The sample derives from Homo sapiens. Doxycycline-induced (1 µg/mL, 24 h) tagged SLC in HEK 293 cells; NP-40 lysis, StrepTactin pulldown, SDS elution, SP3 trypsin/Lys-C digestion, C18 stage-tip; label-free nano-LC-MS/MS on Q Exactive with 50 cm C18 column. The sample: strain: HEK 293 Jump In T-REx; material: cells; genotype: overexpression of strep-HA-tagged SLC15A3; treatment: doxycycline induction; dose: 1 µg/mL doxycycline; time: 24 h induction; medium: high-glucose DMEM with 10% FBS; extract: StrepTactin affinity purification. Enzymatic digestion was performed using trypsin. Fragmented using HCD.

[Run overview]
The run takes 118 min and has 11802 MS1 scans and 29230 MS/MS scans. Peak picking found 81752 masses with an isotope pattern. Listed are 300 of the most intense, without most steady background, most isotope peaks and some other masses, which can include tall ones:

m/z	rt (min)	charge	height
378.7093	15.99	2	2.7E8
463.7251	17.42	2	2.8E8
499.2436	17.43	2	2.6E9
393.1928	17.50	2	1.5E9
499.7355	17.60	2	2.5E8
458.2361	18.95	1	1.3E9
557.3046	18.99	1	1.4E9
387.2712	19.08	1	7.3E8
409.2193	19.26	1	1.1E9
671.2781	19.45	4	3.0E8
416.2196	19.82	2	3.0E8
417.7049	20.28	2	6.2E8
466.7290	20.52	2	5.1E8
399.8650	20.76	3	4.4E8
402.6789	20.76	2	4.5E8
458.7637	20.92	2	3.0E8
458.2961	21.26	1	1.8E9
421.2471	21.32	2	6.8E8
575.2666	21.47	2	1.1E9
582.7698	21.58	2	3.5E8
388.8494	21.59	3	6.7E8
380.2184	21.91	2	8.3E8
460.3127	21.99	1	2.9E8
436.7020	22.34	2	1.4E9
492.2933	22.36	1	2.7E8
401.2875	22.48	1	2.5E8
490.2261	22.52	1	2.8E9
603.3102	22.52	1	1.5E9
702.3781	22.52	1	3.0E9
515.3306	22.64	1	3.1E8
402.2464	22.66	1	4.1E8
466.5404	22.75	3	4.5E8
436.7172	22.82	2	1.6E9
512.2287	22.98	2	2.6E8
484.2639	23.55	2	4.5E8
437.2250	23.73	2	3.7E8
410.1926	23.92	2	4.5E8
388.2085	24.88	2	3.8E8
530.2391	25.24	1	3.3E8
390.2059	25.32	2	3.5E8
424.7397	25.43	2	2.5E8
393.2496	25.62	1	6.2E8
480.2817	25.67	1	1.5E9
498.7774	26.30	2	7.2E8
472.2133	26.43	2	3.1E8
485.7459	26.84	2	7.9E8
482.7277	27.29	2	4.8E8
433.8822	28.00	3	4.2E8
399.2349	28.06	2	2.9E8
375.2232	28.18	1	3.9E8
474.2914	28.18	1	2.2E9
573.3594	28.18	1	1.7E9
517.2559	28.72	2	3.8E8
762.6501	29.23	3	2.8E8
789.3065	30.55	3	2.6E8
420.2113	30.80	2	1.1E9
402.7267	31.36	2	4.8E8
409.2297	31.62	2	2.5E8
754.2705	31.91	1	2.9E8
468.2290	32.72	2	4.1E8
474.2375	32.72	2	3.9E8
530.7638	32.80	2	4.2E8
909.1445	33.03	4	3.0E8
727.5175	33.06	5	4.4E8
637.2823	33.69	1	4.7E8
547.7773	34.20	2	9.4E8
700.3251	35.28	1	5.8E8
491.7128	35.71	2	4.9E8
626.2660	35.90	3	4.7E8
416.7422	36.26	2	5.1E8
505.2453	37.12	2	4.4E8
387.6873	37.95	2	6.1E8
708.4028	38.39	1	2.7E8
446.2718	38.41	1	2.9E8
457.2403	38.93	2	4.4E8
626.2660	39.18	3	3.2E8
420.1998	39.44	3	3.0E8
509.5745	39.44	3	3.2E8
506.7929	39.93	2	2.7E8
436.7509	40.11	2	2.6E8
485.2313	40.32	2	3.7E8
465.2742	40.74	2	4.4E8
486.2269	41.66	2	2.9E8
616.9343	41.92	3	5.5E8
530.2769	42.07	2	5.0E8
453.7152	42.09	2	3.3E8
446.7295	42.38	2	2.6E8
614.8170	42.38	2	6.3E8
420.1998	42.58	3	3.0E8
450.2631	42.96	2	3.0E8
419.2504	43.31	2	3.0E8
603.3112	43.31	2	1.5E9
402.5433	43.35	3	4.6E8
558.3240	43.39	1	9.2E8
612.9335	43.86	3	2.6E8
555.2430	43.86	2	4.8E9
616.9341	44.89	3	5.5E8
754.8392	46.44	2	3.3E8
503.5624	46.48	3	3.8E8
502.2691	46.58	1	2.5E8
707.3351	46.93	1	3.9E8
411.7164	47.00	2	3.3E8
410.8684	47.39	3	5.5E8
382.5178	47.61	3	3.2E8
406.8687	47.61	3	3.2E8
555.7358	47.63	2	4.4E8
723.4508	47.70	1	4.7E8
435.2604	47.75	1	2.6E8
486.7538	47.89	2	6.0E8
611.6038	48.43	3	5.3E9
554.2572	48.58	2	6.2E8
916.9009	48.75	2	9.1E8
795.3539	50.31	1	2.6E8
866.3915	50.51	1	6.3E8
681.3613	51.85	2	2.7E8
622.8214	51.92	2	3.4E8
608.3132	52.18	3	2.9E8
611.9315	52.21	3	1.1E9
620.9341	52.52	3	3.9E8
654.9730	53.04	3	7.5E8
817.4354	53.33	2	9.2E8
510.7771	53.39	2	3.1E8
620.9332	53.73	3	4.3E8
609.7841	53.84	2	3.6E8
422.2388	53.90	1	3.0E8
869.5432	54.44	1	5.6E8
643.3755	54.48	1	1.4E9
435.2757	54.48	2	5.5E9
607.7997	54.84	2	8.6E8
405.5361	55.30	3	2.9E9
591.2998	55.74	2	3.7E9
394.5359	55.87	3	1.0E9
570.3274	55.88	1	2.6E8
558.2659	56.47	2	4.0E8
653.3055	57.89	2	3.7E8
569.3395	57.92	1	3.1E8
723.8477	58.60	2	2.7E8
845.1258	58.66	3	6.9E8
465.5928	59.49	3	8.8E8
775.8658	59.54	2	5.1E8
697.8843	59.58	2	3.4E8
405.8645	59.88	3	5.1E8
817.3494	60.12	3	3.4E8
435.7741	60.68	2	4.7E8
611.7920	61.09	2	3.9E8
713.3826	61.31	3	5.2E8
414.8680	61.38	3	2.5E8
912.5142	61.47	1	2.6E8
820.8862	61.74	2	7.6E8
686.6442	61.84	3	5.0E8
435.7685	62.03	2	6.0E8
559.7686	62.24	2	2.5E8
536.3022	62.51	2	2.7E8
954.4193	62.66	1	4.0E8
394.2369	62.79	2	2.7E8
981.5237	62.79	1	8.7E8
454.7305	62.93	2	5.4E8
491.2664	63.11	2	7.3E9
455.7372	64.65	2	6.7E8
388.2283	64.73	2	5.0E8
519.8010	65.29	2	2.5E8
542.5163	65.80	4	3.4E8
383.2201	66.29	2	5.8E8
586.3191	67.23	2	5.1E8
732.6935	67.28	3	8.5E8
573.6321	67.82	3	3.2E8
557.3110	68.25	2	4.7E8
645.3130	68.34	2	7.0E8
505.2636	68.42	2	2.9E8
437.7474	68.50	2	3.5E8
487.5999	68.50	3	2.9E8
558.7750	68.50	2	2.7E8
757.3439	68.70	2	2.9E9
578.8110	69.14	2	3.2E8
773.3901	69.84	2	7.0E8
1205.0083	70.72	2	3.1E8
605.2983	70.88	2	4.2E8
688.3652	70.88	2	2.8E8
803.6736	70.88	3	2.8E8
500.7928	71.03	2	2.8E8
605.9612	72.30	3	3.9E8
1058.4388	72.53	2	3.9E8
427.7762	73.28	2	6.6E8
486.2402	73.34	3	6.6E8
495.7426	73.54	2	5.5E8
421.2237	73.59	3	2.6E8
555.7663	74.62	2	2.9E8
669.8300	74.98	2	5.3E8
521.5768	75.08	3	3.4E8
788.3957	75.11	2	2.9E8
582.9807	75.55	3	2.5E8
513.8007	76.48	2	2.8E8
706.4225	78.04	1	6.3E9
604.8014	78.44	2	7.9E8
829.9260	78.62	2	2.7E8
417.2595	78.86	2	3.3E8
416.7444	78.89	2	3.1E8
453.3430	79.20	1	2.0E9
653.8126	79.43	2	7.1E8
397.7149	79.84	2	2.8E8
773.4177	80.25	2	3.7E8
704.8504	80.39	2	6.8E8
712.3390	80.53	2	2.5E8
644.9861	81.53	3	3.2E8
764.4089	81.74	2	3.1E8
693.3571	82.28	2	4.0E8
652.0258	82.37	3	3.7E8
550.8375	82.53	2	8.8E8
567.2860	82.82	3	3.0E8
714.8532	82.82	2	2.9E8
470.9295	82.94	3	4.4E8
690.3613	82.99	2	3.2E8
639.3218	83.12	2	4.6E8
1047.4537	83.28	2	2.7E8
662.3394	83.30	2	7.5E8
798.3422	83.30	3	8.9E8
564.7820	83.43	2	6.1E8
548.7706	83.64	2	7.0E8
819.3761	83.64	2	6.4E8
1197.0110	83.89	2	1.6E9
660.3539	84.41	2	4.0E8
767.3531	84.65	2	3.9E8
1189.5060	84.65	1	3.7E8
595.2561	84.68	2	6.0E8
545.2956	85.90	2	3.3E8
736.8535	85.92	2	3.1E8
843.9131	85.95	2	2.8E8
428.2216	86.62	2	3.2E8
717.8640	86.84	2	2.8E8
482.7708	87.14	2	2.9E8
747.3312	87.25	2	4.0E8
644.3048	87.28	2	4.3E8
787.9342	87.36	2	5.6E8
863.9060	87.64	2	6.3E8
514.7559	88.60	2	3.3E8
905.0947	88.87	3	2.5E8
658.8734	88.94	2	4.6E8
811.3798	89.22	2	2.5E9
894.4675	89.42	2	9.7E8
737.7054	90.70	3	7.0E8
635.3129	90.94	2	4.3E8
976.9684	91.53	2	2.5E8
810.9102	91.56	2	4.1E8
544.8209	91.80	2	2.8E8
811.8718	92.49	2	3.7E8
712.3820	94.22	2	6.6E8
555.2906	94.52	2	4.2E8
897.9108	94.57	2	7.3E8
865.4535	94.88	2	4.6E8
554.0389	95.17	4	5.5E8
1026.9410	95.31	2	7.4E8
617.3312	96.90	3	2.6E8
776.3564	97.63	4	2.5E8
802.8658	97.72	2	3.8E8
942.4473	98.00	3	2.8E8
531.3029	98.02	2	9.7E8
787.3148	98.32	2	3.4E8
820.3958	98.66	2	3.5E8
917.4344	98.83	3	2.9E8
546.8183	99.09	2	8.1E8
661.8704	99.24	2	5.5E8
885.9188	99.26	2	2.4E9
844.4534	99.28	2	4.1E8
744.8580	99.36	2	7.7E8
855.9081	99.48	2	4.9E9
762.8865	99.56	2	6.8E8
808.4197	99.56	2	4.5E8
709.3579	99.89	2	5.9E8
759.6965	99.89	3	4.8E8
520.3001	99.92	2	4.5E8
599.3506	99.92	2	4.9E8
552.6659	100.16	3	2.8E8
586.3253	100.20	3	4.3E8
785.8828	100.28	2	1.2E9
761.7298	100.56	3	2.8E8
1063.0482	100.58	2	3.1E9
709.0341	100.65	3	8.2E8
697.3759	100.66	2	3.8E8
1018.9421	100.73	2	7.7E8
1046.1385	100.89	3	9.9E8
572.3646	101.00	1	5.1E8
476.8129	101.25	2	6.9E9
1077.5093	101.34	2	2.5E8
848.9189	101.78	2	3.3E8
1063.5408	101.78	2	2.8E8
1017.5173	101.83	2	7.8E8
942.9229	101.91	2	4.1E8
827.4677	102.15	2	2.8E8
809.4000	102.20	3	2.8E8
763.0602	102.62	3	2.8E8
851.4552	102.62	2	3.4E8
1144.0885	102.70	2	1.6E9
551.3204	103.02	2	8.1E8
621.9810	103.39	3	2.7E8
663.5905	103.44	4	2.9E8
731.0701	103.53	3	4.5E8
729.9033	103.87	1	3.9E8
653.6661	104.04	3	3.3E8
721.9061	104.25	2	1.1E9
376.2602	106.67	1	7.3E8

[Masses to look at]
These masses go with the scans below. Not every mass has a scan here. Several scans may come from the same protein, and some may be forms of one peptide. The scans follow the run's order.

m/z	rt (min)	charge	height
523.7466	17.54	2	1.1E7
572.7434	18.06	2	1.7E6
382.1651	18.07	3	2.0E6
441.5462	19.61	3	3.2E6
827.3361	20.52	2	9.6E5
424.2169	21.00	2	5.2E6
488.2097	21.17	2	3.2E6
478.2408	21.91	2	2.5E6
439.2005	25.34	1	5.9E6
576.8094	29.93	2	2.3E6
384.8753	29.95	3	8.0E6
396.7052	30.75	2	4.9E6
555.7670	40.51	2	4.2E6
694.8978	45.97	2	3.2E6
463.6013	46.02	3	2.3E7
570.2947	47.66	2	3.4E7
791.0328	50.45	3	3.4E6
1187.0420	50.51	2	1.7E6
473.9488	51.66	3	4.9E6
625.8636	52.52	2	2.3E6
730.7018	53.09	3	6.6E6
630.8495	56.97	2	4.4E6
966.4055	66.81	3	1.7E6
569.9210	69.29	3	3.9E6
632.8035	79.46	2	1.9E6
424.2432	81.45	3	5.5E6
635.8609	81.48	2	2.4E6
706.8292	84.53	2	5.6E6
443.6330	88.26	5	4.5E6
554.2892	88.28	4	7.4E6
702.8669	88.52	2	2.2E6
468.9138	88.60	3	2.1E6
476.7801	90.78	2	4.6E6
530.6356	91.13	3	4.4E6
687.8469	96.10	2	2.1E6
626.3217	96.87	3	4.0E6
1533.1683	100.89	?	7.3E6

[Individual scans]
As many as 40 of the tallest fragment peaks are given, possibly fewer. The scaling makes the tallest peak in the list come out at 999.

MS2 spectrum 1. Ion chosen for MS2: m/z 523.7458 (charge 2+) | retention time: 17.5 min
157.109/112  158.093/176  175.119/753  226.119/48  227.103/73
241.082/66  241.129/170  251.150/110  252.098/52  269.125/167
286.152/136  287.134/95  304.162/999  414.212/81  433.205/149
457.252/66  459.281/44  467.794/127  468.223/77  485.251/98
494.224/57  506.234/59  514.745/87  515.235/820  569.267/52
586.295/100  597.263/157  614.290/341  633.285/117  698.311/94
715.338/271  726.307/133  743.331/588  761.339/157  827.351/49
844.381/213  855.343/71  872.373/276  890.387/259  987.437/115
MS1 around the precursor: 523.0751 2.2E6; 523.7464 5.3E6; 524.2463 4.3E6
Suggested sequence: REQAEEER
Estimated confidence: 99%
Assigned peaks:
304.162 y2
515.235 precursor-NH3(2+)
175.119 y1
743.331 b6
614.290 b5
872.373 b7
715.338 a6
890.387 y7
844.381 a7
158.093 y1-NH3
269.125 b2-NH3
597.263 b5-NH3
761.339 y6
433.205 y3
286.152 b2
726.307 b6-NH3
633.285 y5
157.109 y1-H2O
586.295 a5
485.251 b4
287.134 y2-NH3
514.745 precursor-H2O(2+)
414.212 b3
468.223 b4-NH3
855.343 b7-NH3
457.252 a4

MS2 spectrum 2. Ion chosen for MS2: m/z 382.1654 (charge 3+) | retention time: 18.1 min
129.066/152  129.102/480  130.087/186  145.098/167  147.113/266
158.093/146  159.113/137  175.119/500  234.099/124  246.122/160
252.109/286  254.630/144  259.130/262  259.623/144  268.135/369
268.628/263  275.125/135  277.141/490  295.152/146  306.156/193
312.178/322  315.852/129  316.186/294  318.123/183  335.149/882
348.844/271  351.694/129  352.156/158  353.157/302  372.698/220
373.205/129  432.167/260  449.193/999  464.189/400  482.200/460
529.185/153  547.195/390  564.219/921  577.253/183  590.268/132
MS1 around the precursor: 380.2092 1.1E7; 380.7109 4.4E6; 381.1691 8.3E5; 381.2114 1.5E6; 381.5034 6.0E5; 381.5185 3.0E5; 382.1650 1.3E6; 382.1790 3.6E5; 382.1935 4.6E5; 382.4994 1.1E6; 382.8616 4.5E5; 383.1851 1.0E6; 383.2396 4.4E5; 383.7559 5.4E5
Suggested sequence: GGHTEVDNC(+57.02)R
Estimated confidence: 99%
Assigned peaks:
449.193 y3
564.219 y4
335.149 y2
175.119 y1
482.200 b5
464.189 b5-H2O
547.195 y4-NH3
353.157 b4
252.109 b3
432.167 y3-NH3
318.123 y2-NH3
158.093 y1-NH3
234.099 b3-H2O

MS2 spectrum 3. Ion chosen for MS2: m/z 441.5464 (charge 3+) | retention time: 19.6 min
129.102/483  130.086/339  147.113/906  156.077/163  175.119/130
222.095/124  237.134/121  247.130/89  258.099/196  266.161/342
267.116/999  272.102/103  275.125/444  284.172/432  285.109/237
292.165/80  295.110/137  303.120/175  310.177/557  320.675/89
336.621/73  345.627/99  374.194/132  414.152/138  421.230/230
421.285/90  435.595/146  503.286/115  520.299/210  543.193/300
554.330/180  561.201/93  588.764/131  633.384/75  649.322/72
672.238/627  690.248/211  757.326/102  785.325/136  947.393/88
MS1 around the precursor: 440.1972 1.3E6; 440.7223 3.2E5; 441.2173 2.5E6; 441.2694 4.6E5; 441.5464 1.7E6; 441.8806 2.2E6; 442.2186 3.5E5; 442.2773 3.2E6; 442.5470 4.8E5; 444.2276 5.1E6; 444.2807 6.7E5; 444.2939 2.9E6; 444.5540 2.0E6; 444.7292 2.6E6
Suggested sequence: (+27.99)-HHEEEIVHHK
Estimated confidence: 65%
Alternative assignments: another sequence or form (35%)
Assigned peaks:
147.113 y1
672.238 b5-H2O
129.102 y1-H2O
275.125 a2
284.172 y2
266.161 y2-H2O
130.086 y1-NH3
543.193 b4-H2O
285.109 b2-H2O
421.230 y3
690.248 b5
520.299 y4
303.120 b2
414.152 b3-H2O
785.325 b6-H2O
374.194 internal VHH
588.764 b9(2+)
237.134 internal VH
272.102 b4-H2O(2+)
345.627 b5(2+)
561.201 b4
633.384 y5
336.621 b5-H2O(2+)

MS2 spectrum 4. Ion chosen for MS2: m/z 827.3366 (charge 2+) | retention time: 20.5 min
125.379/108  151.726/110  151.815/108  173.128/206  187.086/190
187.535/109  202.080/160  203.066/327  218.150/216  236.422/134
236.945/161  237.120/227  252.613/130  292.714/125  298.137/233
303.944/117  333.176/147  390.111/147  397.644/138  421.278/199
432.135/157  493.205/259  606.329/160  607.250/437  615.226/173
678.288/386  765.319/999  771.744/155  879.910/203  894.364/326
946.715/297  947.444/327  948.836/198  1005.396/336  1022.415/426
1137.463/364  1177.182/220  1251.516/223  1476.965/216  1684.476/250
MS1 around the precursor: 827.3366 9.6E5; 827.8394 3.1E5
Suggested sequence: ISDSNDQESANC(+57.02)DAK
Estimated confidence: 99%
Assigned peaks:
765.319 y7
607.250 y5
1022.415 y9
678.288 y6
1137.463 y10
1005.396 y9-NH3
203.066 internal SD
894.364 y8
493.205 y4
298.137 b3-H2O
218.150 y2
173.128 a2
615.226 b6-NH3
202.080 internal SN
432.135 internal DSND
333.176 y3

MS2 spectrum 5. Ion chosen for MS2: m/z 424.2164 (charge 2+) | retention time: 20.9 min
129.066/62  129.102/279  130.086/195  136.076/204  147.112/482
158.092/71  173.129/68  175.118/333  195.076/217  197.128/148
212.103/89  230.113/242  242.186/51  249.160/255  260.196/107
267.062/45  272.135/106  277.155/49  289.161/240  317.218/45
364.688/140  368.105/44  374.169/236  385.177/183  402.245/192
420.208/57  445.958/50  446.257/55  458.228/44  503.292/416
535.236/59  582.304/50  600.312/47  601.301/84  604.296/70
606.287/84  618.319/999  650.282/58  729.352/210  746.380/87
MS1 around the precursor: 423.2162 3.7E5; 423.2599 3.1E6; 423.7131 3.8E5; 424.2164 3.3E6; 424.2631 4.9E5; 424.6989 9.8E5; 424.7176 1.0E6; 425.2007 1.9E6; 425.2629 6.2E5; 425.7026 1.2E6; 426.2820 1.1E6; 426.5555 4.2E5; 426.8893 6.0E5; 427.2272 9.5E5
Suggested sequence: TQDTINR
Estimated confidence: 99%
Assigned peaks:
618.319 y5
503.292 y4
175.118 y1
230.113 b2
289.161 y2
729.352 y6-NH3
402.245 y3
364.688 y6-H2O(2+)
272.135 y2-NH3
212.103 b2-H2O
746.380 y6
158.092 y1-NH3
600.312 y5-H2O

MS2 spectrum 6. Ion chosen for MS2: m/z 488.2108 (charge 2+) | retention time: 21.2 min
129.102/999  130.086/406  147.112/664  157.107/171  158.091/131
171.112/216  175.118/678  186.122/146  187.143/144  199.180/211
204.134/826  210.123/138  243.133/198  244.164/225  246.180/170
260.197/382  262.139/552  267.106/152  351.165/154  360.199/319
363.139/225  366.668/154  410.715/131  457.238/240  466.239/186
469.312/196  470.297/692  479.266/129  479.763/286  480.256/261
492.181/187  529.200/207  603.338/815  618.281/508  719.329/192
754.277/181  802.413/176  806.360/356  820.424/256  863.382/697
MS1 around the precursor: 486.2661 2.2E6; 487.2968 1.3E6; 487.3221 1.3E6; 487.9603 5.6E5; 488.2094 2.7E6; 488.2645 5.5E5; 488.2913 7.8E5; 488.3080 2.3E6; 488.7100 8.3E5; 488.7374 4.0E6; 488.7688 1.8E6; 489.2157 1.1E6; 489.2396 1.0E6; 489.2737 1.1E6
Suggested sequence: ENHEFDGK
Estimated confidence: 90%
Assigned peaks:
129.102 y1-H2O
204.134 y2
147.112 y1
130.086 y1-NH3
363.139 b3-H2O
529.200 internal HEFD
492.181 b4-H2O
754.277 b6-H2O
366.668 y6(2+)
186.122 y2-H2O

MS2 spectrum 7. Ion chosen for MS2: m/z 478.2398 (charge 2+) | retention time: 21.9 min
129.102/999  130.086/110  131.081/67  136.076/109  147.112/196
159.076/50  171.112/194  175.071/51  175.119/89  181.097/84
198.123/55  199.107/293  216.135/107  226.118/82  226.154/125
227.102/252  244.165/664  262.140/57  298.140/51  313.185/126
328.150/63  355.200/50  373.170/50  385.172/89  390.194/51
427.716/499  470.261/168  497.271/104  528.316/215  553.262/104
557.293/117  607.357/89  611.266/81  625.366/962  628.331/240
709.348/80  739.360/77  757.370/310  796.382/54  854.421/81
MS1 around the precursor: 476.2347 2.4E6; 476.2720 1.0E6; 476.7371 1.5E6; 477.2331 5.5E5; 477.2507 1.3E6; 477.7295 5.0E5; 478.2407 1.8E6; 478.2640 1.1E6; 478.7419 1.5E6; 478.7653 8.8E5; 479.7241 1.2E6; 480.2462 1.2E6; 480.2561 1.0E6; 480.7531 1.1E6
Suggested sequence: TPEASPEPK
Estimated confidence: 99%
Assigned peaks:
129.102 y1-H2O
244.165 y2
427.716 y8(2+)
757.370 y7
199.107 b2
227.102 internal PE
628.331 y6
147.112 y1
171.112 a2
470.261 y4
226.154 y2-H2O
557.293 y5
130.086 y1-NH3
385.172 internal PEAS
181.097 b2-H2O
611.266 internal PEASPE
854.421 y8
739.360 y7-H2O
131.081 internal AS-CO
328.150 b3
298.140 internal PEA
159.076 internal AS
355.200 y3-H2O

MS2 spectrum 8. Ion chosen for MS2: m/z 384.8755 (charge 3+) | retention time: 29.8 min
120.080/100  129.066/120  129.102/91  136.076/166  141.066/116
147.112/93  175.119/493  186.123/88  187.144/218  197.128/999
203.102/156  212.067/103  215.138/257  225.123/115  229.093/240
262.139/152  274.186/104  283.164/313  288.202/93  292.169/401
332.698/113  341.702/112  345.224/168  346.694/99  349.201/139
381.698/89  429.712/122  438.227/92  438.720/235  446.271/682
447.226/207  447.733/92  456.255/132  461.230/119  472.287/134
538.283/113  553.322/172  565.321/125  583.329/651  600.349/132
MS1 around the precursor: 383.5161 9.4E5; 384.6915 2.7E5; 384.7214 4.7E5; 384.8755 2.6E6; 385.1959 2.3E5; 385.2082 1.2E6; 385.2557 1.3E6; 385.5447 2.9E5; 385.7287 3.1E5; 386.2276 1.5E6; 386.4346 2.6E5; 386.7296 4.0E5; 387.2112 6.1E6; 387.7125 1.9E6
Suggested sequence: ELNNVHTAVR
Estimated confidence: 99%
Assigned peaks:
446.271 y4
583.329 y5
175.119 y1
292.169 y5(2+)
283.164 y5-H2O(2+)
215.138 a2
229.093 internal NN
345.224 y3
565.321 y5-H2O
225.123 b2-H2O
332.698 y6-H2O(2+)
341.702 y6(2+)
274.186 y2

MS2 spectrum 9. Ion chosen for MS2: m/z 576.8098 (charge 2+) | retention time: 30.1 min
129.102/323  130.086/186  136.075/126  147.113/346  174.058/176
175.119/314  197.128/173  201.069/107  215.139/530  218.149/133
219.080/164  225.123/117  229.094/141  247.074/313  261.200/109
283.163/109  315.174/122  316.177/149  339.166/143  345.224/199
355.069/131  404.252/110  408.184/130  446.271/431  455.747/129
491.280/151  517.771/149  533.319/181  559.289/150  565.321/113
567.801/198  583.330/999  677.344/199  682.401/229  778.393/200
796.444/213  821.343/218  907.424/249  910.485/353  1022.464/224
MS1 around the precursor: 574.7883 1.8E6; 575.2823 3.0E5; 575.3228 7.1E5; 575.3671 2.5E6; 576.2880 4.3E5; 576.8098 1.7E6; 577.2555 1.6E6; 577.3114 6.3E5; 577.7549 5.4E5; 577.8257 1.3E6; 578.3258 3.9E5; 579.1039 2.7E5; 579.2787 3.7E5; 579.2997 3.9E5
Same neutral mass as scan 8, at another charge and at about the same time. The peaks in common include that scan's y1, y3, y4 and y5.
Suggested sequence: ELNNVHTAVR
Estimated confidence: 99%
Assigned peaks:
583.330 y5
215.139 a2
446.271 y4
910.485 y8
175.119 y1
682.401 y6
796.444 y7
345.224 y3
567.801 precursor-H2O(2+)
339.166 b3-H2O
229.094 internal NN
455.747 y8(2+)
225.123 b2-H2O
565.321 y5-H2O
283.163 y5-H2O(2+)
Further peaks fit a co-eluting peptide: MDETDASSAVK, charge 2, m/z 577.26; its peaks: y1 147.113, b2 247.074, y4 404.252, y5 491.280, y7 677.344, y8 778.393, y10 1022.464

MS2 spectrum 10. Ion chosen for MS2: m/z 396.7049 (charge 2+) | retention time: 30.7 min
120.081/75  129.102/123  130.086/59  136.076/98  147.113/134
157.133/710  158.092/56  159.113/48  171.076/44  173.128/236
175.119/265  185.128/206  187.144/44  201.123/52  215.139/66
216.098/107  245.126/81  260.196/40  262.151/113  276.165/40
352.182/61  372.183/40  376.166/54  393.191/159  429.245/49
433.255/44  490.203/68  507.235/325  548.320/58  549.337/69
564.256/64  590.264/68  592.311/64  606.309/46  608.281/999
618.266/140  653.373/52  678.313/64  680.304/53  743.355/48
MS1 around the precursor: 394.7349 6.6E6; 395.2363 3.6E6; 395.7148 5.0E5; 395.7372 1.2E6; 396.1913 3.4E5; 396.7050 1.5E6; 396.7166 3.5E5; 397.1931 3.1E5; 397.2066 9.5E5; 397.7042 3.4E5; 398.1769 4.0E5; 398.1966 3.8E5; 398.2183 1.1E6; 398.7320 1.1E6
Suggested sequence: ALTNMSR
Estimated confidence: 99%
Assigned peaks:
608.281 y5
157.133 a2
507.235 y4
175.119 y1
185.128 b2
393.191 y3
262.151 y2
216.098 internal TN
245.126 y2-NH3
490.203 y4-NH3
215.139 internal LT
352.182 y6-H2O(2+)
158.092 y1-NH3
376.166 y3-NH3
187.144 internal LT-CO

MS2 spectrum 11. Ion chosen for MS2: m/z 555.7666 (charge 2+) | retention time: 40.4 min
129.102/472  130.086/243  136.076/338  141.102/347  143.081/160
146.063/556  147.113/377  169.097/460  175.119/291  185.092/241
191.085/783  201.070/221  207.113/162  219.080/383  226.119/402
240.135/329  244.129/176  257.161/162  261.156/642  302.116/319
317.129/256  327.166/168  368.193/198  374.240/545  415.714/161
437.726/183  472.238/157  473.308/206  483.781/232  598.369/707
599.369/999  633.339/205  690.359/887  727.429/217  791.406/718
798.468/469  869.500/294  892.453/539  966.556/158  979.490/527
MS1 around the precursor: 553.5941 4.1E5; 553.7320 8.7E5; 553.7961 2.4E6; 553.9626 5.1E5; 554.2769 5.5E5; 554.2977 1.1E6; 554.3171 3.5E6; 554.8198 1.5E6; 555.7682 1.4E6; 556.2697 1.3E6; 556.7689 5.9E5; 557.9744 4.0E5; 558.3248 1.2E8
Suggested sequence: MSTTGC(+57.02)VLNK
Estimated confidence: 99%
Assigned peaks:
690.359 y6
191.085 a2
791.406 y7
261.156 y2
374.240 y3
892.453 y8
979.490 y9
129.102 y1-H2O
219.080 b2
147.113 y1
302.116 b3-H2O
317.129 internal GC(+57.02)V
130.086 y1-NH3
201.070 b2-H2O
473.308 y4
633.339 y5
437.726 y8-H2O(2+)
244.129 y2-NH3

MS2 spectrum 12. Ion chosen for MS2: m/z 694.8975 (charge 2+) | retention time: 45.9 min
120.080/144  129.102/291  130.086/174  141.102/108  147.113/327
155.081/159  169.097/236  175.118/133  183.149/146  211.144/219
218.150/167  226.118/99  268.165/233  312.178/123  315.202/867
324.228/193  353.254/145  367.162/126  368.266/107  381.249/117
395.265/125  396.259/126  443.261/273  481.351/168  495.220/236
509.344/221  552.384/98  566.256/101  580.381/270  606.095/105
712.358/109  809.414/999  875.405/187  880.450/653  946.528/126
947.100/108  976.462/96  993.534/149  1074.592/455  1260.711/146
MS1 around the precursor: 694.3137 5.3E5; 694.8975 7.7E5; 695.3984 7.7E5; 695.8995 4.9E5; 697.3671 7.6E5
Suggested sequence: KGPLIAPGPDGAPAK
Estimated confidence: 99%
Assigned peaks:
809.414 y9
315.202 y3
880.450 y10
1074.592 b12
147.113 y1
129.102 y1-H2O
443.261 y5
580.381 b6
169.097 b2-NH3
495.220 internal PGPDGA
268.165 internal GPL
509.344 b5
211.144 internal PL
324.228 internal PLI
130.086 y1-NH3
481.351 a5
218.150 y2
155.081 internal GP
993.534 y11
183.149 internal PL-CO
946.528 b10
367.162 internal PGPD
396.259 b4
395.265 internal PLIA
381.249 internal GPLI
712.358 y8
368.266 a4
226.118 internal APG
552.384 a6

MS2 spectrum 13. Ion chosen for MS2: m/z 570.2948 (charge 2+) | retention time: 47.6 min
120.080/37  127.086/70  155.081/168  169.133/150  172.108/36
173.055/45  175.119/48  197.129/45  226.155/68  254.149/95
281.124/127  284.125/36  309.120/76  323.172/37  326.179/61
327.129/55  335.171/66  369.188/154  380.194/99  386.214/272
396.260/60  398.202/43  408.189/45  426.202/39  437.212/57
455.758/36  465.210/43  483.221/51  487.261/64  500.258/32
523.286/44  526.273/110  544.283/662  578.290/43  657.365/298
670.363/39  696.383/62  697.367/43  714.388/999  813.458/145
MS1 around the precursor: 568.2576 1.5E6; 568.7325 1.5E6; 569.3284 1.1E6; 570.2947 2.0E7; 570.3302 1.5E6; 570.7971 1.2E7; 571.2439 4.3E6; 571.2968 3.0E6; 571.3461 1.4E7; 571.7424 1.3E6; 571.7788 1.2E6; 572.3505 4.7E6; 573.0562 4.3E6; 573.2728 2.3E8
Suggested sequence: GDGPVGLGTPGGR
Estimated confidence: 99%
Assigned peaks:
714.388 y8
544.283 y6
657.365 y7
386.214 y4
155.081 internal GP
369.188 y4-NH3
169.133 internal PV-CO
813.458 y9
526.273 y6-H2O
254.149 internal GPV
309.120 b4-H2O
127.086 internal GP-CO
487.261 y5
696.383 y8-H2O
327.129 b4
483.221 b6
175.119 y1
173.055 b2
408.189 b5-H2O
197.129 internal PV
697.367 y8-NH3
465.210 b6-H2O
578.290 b7-H2O
398.202 a5
426.202 b5
455.758 y10(2+)

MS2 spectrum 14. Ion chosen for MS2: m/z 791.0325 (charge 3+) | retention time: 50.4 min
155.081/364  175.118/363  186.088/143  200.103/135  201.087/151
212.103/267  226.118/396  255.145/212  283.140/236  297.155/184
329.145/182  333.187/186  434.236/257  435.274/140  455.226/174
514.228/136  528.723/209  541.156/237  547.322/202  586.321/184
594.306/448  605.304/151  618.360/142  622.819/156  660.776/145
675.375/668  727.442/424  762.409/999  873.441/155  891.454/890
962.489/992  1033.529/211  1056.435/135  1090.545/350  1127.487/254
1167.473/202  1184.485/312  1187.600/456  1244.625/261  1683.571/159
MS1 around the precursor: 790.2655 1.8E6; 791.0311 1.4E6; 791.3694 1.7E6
Suggested sequence: AGAEGGAGGADGQGAGPGAAESGALTASR
Estimated confidence: 99%
Assigned peaks:
762.409 y8
962.489 y10
891.454 y9
675.375 y7
1187.600 y13
594.306 y13(2+)
226.118 internal AGP
155.081 internal GP
175.118 y1
1090.545 y12
1184.485 b16
212.103 internal GPG
1244.625 y14
434.236 y4
1127.487 b15
283.140 internal GAGP
1033.529 y11
1167.473 b16-NH3
547.322 y5
333.187 y3
297.155 internal PGAA
329.145 b4
622.819 y14(2+)
873.441 y9-H2O
201.087 internal AE
186.088 internal GQ
618.360 y6
514.228 b7
200.103 b3
1056.435 b14

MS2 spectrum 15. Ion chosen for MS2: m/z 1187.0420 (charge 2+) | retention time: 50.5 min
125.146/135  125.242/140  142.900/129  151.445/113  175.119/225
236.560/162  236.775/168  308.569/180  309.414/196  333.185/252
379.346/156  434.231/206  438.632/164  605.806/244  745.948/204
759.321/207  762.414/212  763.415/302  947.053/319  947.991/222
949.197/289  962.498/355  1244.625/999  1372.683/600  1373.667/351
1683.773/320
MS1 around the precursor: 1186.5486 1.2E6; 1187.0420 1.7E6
Suggested sequence: AGAEGGAGGADGQ(+0.98)GAGPGAAESGALTASR isolated at M+1
Estimated confidence: 50%
Alternative assignments: AGAEGGAGGADGQGAGPGAAESGALTASR isolated at M+2 (40%)
The 1 Da shift has two readings: isotope or deamidation.
Assigned peaks for the leading candidate:
1244.625 y14
1372.683 y16
962.498 y10
763.415 y8 isotope
333.185 y3
175.119 y1
762.414 y8
434.231 y4

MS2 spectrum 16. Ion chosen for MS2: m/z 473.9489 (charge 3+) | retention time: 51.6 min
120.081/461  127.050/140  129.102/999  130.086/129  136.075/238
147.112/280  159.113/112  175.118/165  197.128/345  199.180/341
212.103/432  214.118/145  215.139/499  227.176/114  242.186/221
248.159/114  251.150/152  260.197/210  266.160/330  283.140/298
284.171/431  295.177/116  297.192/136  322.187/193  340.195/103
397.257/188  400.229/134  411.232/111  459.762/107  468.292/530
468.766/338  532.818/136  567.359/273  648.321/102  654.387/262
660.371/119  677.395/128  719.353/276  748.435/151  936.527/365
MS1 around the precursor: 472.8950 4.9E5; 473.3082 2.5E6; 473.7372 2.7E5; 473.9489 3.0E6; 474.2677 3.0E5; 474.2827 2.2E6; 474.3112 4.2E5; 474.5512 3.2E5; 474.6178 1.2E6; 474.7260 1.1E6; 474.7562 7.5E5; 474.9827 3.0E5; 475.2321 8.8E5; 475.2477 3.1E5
Suggested sequence: ELLKPNASVALHK
Estimated confidence: 99%
Assigned peaks:
129.102 y1-H2O
468.292 y4
215.139 a2
284.171 y2
936.527 y9
468.766 y9(2+)
266.160 y2-H2O
283.140 internal PNA
147.112 y1
567.359 y5
654.387 y6
322.187 internal ALH
397.257 y3
748.435 b7-H2O
532.818 y10(2+)
130.086 y1-NH3
677.395 b6-H2O
411.232 y8-H2O(2+)
459.762 y9-H2O(2+)
340.195 internal KPN

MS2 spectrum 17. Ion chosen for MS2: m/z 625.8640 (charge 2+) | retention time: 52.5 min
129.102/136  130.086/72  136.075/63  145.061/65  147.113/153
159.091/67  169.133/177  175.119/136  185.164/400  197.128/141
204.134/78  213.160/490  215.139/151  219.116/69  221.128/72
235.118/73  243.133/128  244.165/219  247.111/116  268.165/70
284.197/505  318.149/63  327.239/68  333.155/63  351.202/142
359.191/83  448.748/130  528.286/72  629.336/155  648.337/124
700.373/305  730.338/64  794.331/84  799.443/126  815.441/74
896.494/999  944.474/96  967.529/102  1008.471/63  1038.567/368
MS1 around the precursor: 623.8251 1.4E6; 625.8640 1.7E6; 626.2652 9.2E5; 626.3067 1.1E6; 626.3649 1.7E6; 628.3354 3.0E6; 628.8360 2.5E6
Suggested sequence: LVAAPVATANPAR
Estimated confidence: 99%
Assigned peaks:
896.494 y9
284.197 b3
213.160 b2
185.164 a2
1038.567 y11
700.373 y7
169.133 internal PV-CO
629.336 y6
197.128 internal PV
175.119 y1
448.748 y9(2+)
799.443 y8
967.529 y10
528.286 y5
268.165 internal APV

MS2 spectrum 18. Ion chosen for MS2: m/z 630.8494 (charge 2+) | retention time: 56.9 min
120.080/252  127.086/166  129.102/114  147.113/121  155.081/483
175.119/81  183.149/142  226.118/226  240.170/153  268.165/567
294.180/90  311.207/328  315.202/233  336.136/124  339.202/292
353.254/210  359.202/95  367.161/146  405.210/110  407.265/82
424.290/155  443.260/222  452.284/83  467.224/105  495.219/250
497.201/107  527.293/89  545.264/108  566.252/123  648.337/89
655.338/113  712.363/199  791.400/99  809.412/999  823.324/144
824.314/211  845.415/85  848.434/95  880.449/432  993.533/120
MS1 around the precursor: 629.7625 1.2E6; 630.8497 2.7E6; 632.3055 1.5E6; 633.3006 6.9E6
Relative to scan 12, this peptide measures about 128.10 Da lighter. Recurring here: that scan's y1, y3, y5, y8, y9, y10 and y11. Shifted by that mass: scan 12's b4 to 268.165 (b3 here), b6 to 452.284 (b5 here).
Suggested sequence: GPLIAPGPDGAPAK
Estimated confidence: 99%
Assigned peaks:
809.412 y9
268.165 b3
155.081 b2
880.449 y10
339.202 internal IAPG
495.219 internal PGPDGA
315.202 y3
226.118 internal APG
443.260 y5
712.363 y8
127.086 a2
424.290 a5
240.170 a3
367.161 internal PGPD
147.113 y1
993.533 y11
129.102 y1-H2O
655.338 y7
405.210 y9(2+)
791.400 y9-H2O
452.284 b5

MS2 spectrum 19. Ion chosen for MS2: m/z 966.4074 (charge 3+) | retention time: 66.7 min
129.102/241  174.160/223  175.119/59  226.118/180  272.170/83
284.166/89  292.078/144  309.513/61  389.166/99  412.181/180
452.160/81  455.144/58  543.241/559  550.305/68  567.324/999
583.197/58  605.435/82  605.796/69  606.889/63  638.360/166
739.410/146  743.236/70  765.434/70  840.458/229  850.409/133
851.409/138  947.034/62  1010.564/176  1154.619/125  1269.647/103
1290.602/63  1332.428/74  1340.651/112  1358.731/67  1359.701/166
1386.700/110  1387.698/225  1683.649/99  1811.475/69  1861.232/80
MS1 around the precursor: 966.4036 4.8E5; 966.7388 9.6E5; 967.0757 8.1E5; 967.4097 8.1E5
Suggested sequence: MC(+57.02)YQC(+57.02)ESEDEPQADGSGLTTAPPTPR
Estimated confidence: 99%
Assigned peaks:
567.324 y5
840.458 y8
412.181 internal PQAD
226.118 internal PQ
1010.564 y10
638.360 y6
739.410 y7
292.078 b2
1154.619 y12
1269.647 y13
284.166 y5(2+)
272.170 y2
452.160 internal C(+57.02)YQ
1332.428 b10
743.236 b5
550.305 y5-NH3
175.119 y1
583.197 b4
455.144 b3

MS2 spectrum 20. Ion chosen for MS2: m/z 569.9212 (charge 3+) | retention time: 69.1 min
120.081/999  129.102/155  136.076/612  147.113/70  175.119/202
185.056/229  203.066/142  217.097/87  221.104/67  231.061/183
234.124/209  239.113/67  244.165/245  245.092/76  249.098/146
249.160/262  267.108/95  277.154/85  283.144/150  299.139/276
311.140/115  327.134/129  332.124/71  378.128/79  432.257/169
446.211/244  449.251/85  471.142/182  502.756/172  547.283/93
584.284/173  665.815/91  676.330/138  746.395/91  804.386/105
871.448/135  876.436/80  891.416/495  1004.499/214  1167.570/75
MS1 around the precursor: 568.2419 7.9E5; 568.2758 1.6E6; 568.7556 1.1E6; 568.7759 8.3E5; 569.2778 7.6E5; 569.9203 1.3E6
Suggested sequence: DDFYYLSQEDKER
Estimated confidence: 99%
Assigned peaks:
120.081 Imm-F
136.076 Imm-Y
891.416 y7
299.139 internal YY-CO
249.160 internal YL-CO
446.211 y7(2+)
1004.499 y8
175.119 y1
231.061 b2
584.284 y9(2+)
502.756 y8(2+)
432.257 y3
283.144 internal FY-CO
203.066 a2
676.330 y5
327.134 internal YY
311.140 internal FY
804.386 y6
547.283 y4
665.815 y10(2+)
277.154 internal YL
378.128 b3
1167.570 y9

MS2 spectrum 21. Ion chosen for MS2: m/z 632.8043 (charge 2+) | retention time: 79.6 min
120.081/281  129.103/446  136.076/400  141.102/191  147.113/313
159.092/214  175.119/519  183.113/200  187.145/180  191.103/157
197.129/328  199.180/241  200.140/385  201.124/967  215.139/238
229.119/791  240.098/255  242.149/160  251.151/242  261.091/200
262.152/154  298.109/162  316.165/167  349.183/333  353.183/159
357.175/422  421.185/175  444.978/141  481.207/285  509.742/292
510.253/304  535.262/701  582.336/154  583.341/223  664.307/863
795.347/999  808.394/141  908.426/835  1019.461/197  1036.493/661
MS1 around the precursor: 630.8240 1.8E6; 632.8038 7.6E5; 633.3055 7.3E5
Suggested sequence: VEQLMEWSSR
Estimated confidence: 99%
Assigned peaks:
795.347 y6
201.124 a2
664.307 y5
908.426 y7
229.119 b2
535.262 y4
1036.493 y8
175.119 y1
357.175 b3
349.183 y3
509.742 y8-H2O(2+)
159.092 Imm-W
261.091 internal ME
1019.461 y8-NH3
242.149 internal QL
262.152 y2

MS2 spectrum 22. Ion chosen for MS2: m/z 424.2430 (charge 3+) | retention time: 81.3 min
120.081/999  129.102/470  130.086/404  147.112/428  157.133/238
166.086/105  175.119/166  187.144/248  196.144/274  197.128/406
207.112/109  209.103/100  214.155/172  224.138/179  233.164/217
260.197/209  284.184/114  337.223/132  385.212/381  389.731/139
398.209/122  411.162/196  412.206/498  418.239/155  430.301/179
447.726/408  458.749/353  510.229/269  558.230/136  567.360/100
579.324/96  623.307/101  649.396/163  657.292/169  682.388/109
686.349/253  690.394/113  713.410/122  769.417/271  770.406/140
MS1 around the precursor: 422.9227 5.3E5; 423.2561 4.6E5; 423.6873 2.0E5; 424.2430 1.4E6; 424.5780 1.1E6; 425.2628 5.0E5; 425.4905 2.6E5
Suggested sequence: QLLFSDHAVLK
Estimated confidence: 99%
Assigned peaks:
120.081 Imm-F
412.206 b7-H2O(2+)
129.102 y1-H2O
147.112 y1
447.726 b8-H2O(2+)
130.086 y1-NH3
385.212 y7(2+)
458.749 y8(2+)
769.417 y7
686.349 b6-H2O
260.197 y2
411.162 internal SDHA
224.138 b2-H2O
430.301 y4
214.155 a2
418.239 precursor-H2O(3+)
337.223 b3-H2O
284.184 y5(2+)
682.388 y6
209.103 internal HA
567.360 y5

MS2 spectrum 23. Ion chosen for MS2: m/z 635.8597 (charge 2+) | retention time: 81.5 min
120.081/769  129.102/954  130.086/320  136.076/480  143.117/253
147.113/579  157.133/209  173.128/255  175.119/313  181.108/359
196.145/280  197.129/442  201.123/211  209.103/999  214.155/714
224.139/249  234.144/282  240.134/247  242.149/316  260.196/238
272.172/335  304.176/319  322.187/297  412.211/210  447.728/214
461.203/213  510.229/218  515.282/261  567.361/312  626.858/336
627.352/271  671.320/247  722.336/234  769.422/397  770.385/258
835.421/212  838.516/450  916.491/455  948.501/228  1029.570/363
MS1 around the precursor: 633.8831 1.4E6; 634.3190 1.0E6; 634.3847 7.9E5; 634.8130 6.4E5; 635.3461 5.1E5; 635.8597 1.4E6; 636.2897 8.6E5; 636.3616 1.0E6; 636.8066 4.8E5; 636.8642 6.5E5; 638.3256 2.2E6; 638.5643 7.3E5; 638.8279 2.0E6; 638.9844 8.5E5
The same neutral mass as scan 22, at another charge and at about the same time. The peaks in common include that scan's y1, y2, y5 and y7.
Suggested sequence: QLLFSDHAVLK
Estimated confidence: 99%
Assigned peaks:
209.103 internal HA
129.102 y1-H2O
120.081 Imm-F
214.155 a2
147.113 y1
916.491 y8
769.422 y7
1029.570 y9
181.108 internal HA-CO
626.858 precursor-H2O(2+)
130.086 y1-NH3
242.149 b2
567.361 y5
627.352 precursor-NH3(2+)
224.139 b2-H2O
260.196 y2
447.728 b8-H2O(2+)
412.211 b7-H2O(2+)

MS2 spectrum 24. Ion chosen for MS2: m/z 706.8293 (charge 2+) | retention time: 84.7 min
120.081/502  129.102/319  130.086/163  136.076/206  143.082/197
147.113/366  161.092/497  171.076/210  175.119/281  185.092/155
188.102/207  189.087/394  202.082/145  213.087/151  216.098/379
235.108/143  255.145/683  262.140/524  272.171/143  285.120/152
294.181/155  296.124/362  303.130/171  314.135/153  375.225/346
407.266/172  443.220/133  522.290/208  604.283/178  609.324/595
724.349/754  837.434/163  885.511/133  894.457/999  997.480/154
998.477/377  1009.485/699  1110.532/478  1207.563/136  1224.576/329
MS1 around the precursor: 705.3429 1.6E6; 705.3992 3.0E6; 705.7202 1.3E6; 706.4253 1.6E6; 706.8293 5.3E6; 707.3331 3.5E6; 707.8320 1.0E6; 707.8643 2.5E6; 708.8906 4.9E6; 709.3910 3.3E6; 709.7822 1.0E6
Suggested sequence: TSNTDGIDSFLDK
Estimated confidence: 99%
Assigned peaks:
894.457 y8
724.349 y6
1009.485 y9
609.324 y5
262.140 y2
120.081 Imm-F
161.092 a2
1110.532 y10
189.087 b2
216.098 internal NT
147.113 y1
375.225 y3
1224.576 y11
129.102 y1-H2O
171.076 b2-H2O
522.290 y4
188.102 internal NT-CO
604.283 y11-NH3(2+)
303.130 b3
130.086 y1-NH3
837.434 y7
285.120 b3-H2O
202.082 internal SN
235.108 internal SF

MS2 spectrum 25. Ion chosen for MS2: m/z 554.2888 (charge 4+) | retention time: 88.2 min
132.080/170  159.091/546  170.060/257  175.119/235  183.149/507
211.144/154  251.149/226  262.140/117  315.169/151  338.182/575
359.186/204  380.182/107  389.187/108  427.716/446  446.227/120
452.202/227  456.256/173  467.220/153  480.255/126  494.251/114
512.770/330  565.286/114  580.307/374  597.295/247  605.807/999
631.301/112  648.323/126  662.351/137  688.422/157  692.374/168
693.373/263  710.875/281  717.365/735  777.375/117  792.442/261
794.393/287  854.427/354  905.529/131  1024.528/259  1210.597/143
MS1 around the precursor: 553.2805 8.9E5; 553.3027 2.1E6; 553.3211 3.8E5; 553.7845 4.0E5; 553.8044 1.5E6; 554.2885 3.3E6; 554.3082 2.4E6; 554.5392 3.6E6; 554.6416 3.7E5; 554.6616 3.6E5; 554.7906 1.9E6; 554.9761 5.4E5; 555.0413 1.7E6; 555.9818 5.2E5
Suggested sequence: WQHLTQPIWGLHHLEYR
Estimated confidence: 99%
Assigned peaks:
605.807 y9(2+)
717.365 y5
338.182 y2
159.091 Imm-W
183.149 internal PI-CO
427.716 y6(2+)
580.307 y4
854.427 y6
512.770 y8(2+)
794.393 b6
710.875 y11(2+)
1024.528 y8
597.295 y9-NH3(2+)
175.119 y1
452.202 b3
251.149 internal HL
359.186 y5(2+)
211.144 internal PI
467.220 y3
1210.597 y9
662.351 y10(2+)
480.255 internal QHLT
648.323 b5-H2O
446.227 b7(2+)
565.286 b4
494.251 b8-NH3(2+)
389.187 b6-NH3(2+)

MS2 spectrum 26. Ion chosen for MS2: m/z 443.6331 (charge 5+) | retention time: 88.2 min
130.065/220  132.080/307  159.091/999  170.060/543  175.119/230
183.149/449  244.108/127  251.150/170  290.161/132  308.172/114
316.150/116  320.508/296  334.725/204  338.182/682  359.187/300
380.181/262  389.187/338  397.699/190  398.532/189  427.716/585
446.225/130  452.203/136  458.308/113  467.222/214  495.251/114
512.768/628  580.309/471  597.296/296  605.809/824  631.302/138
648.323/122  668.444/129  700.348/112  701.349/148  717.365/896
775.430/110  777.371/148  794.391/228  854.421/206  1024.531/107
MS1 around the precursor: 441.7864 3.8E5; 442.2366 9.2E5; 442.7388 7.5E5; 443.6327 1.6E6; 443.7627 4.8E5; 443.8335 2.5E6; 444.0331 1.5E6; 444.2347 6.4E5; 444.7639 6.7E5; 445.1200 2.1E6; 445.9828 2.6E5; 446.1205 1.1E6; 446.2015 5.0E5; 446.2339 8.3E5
The same neutral mass as scan 25, at another charge and at about the same time. Shared peaks include that scan's y4, y5, y5(2+), y6, y6(2+), y8, y8(2+) and y9(2+).
Suggested sequence: WQHLTQPIWGLHHLEYR
Estimated confidence: 99%
Assigned peaks:
159.091 Imm-W
717.365 y5
605.809 y9(2+)
338.182 y2
512.768 y8(2+)
427.716 y6(2+)
580.309 y4
389.187 b6-NH3(2+)
359.187 y5(2+)
597.296 y9-NH3(2+)
175.119 y1
794.391 b6
467.222 y3
854.421 y6
397.699 b6(2+)
251.150 internal HL
777.371 b6-NH3
452.203 b3
446.225 b7(2+)
244.108 internal WG
648.323 b5-H2O
308.172 internal GLH
700.348 y5-NH3
1024.531 y8

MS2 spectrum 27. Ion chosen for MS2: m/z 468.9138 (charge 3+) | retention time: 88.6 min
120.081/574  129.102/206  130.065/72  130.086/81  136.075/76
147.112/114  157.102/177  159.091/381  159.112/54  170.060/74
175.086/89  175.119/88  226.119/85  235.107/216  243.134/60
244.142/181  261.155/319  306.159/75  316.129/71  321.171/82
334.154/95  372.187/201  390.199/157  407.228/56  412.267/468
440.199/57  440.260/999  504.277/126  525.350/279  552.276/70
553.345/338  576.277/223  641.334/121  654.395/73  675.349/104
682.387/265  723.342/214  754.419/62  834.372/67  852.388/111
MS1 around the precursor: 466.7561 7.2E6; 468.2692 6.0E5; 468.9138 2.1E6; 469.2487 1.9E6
Suggested sequence: RSPVIEFWENK
Estimated confidence: 99%
Assigned peaks:
440.260 b4
120.081 Imm-F
412.267 a4
159.091 Imm-W
553.345 b5
261.155 y2
525.350 a5
682.387 b6
576.277 y4
723.342 y5
129.102 y1-H2O
372.187 y3-H2O
244.142 b2
390.199 y3
147.112 y1
852.388 y6
334.154 internal FW
130.086 y1-NH3
306.159 internal FW-CO
654.395 a6
316.129 internal WE
834.372 y6-H2O
243.134 internal IE

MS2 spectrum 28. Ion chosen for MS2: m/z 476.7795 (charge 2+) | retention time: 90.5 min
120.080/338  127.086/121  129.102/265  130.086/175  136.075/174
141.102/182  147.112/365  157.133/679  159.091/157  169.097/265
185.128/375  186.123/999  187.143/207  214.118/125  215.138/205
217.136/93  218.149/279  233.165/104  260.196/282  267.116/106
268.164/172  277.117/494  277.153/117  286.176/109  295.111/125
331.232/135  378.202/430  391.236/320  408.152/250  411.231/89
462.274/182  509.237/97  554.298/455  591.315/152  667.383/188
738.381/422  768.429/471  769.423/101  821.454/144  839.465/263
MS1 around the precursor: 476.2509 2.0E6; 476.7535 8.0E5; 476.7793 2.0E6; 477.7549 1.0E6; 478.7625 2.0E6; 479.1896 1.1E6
Suggested sequence: LATLYMLK
Estimated confidence: 99%
Assigned peaks:
157.133 a2
768.429 y6
554.298 y4
378.202 internal TLY
185.128 b2
147.112 y1
391.236 y3
260.196 y2
129.102 y1-H2O
839.465 y7
187.143 internal TL-CO
215.138 internal TL
667.383 y5
130.086 y1-NH3
136.075 Imm-Y
268.164 b3-H2O
821.454 y7-H2O
295.111 internal YM
277.153 internal LY
286.176 b3
267.116 internal YM-CO
509.237 internal TLYM
411.231 y7-H2O(2+)

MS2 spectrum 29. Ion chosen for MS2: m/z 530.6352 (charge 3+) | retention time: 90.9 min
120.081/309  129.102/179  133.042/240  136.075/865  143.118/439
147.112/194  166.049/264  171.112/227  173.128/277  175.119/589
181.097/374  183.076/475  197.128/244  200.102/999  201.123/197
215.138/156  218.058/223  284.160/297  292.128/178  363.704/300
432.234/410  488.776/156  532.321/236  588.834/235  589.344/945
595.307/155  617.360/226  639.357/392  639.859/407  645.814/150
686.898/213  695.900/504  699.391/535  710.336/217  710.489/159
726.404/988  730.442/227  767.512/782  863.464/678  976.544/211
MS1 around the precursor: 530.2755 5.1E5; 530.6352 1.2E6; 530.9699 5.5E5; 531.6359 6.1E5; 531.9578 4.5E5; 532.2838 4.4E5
Suggested sequence: AQLTSLLHHGPFLR
Estimated confidence: 99%
Assigned peaks:
200.102 b2
726.404 y6
589.344 y5
863.464 y7
175.119 y1
699.391 b13-H2O(2+)
695.900 y12(2+)
183.076 b2-NH3
432.234 y7(2+)
639.859 y11(2+) isotope
639.357 y11(2+)
120.081 Imm-F
363.704 y6(2+)
173.128 internal SL-CO
197.128 internal LT-H2O
532.321 y4
588.834 y10(2+)
686.898 y12-H2O(2+)
976.544 y8
201.123 internal SL
215.138 internal LT
488.776 y8(2+)

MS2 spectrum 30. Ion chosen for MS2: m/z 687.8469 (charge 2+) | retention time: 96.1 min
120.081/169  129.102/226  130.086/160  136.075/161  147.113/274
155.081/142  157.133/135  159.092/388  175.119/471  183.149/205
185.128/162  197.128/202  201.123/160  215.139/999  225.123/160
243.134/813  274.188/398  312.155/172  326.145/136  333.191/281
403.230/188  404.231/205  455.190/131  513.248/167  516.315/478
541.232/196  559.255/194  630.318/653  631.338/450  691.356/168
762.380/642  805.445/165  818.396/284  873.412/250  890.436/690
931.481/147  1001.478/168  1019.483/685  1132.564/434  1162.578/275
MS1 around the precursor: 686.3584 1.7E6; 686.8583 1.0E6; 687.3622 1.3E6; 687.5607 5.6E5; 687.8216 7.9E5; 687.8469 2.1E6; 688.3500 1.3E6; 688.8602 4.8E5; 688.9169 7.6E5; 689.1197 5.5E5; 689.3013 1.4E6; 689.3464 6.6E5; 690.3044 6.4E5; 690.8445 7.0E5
Suggested sequence: ELLEQMDLEVR
Estimated confidence: 99%
Assigned peaks:
215.139 a2
243.134 b2
890.436 y7
1019.483 y8
762.380 y6
516.315 y4
175.119 y1
631.338 y5
1132.564 y9
274.188 y2
873.412 y7-NH3
403.230 y3
1001.478 y8-H2O
225.123 b2-H2O

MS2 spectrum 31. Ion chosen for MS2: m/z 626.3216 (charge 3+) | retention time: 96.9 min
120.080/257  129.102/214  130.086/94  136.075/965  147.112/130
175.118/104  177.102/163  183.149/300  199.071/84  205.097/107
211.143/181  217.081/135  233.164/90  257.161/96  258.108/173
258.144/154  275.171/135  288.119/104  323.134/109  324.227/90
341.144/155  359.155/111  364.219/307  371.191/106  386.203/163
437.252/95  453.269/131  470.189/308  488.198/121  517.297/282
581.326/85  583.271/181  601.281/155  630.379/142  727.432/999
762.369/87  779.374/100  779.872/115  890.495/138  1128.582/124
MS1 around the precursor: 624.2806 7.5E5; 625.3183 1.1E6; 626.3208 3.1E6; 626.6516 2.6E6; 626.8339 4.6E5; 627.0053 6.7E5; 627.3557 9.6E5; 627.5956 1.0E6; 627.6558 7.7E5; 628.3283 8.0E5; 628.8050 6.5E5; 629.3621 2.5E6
Suggested sequence: ETQELVSEAYPILEQK
Estimated confidence: 99%
Assigned peaks:
727.432 y6
136.075 Imm-Y
470.189 b4-H2O
364.219 y6(2+)
183.149 internal PI-CO
517.297 y4
129.102 y1-H2O
583.271 b5-H2O
211.143 internal PI
258.108 internal QE
386.203 y3-H2O
341.144 b3-H2O
601.281 b5
258.144 y2-NH3
630.379 y5
890.495 y7
217.081 internal SE
275.171 y2
453.269 internal PILE
147.112 y1
488.198 b4
359.155 b3
371.191 internal QEL
288.119 internal SEA
257.161 y2-H2O
130.086 y1-NH3
324.227 internal PIL
581.326 internal PILEQ
199.071 internal SE-H2O

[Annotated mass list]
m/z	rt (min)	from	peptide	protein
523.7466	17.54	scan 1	REQAEEER	ATP5IF1
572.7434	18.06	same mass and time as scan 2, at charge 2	GGHTEVDNC(+57.02)R	DSC3 (or a close relative), a contaminant
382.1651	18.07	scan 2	GGHTEVDNC(+57.02)R	DSC3 (or a close relative), a contaminant
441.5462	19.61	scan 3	(+27.99)-HHEEEIVHHK (uncertain)	ATP5IF1, if the peptide is right
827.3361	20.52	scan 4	ISDSNDQESANC(+57.02)DAK	GTF3C3
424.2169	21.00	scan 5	TQDTINR	DDRGK1
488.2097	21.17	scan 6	ENHEFDGK	SLC27A2
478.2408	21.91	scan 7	TPEASPEPK	PSMD1
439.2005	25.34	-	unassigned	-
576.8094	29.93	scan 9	ELNNVHTAVR	VEZT
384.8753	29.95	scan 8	ELNNVHTAVR	VEZT
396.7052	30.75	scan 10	ALTNMSR	POLDIP3
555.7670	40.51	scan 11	MSTTGC(+57.02)VLNK	CEPT1
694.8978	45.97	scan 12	KGPLIAPGPDGAPAK	SLC6A8
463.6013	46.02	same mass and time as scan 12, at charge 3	KGPLIAPGPDGAPAK	SLC6A8
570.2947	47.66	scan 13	GDGPVGLGTPGGR	SLC6A8
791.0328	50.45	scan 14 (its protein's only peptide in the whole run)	AGAEGGAGGADGQGAGPGAAESGALTASR	ADRA2C (rests on one peptide)
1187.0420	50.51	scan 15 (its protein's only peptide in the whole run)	AGAEGGAGGADGQ(+0.98)GAGPGAAESGALTASR isolated at M+1 (uncertain)	ADRA2C (rests on one peptide)
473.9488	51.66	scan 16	ELLKPNASVALHK	PSMC4
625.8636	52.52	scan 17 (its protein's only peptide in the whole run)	LVAAPVATANPAR	FKRP (rests on one peptide)
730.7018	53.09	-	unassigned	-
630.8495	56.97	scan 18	GPLIAPGPDGAPAK	SLC6A8
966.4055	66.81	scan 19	MC(+57.02)YQC(+57.02)ESEDEPQADGSGLTTAPPTPR	VEZT
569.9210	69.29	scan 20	DDFYYLSQEDKER	VEZT
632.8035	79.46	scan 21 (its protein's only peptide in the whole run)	VEQLMEWSSR	TUSC3 (rests on one peptide)
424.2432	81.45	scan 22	QLLFSDHAVLK	VEZT
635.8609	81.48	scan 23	QLLFSDHAVLK	VEZT
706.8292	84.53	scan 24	TSNTDGIDSFLDK	SLC27A2
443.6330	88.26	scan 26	WQHLTQPIWGLHHLEYR	SLC6A8
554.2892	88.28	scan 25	WQHLTQPIWGLHHLEYR	SLC6A8
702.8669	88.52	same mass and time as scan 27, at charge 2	RSPVIEFWENK	SLC6A8
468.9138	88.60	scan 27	RSPVIEFWENK	SLC6A8
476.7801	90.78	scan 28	LATLYMLK	VEZT
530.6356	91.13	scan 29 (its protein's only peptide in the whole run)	AQLTSLLHHGPFLR	SLC16A13 (rests on one peptide)
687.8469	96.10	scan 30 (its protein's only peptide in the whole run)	ELLEQMDLEVR	VTI1A (rests on one peptide)
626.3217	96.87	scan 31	ETQELVSEAYPILEQK	VEZT
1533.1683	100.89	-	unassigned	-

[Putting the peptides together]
- Scans 6 and 24: 2 peptides of Long-chain fatty acid transport protein 2 (SLC27A2, O14975). These scans cover residues 185-197 and 533-540 of its 620 residues.
- Scans 8, 9, 19, 20, 22, 23, 28 and 31: 6 peptides of Vezatin (VEZT, Q9HBM0). These scans cover residues 275-282, 422-431, 459-474, 559-571, 604-614 and 690-715 of its 779 residues.
- Scans 12, 13, 18, 25, 26 and 27: 5 peptides of Sodium- and chloride-dependent creatine transporter 1 (SLC6A8, P48029). These scans cover residues 19-46, 207-217 and 591-607 of its 635 residues.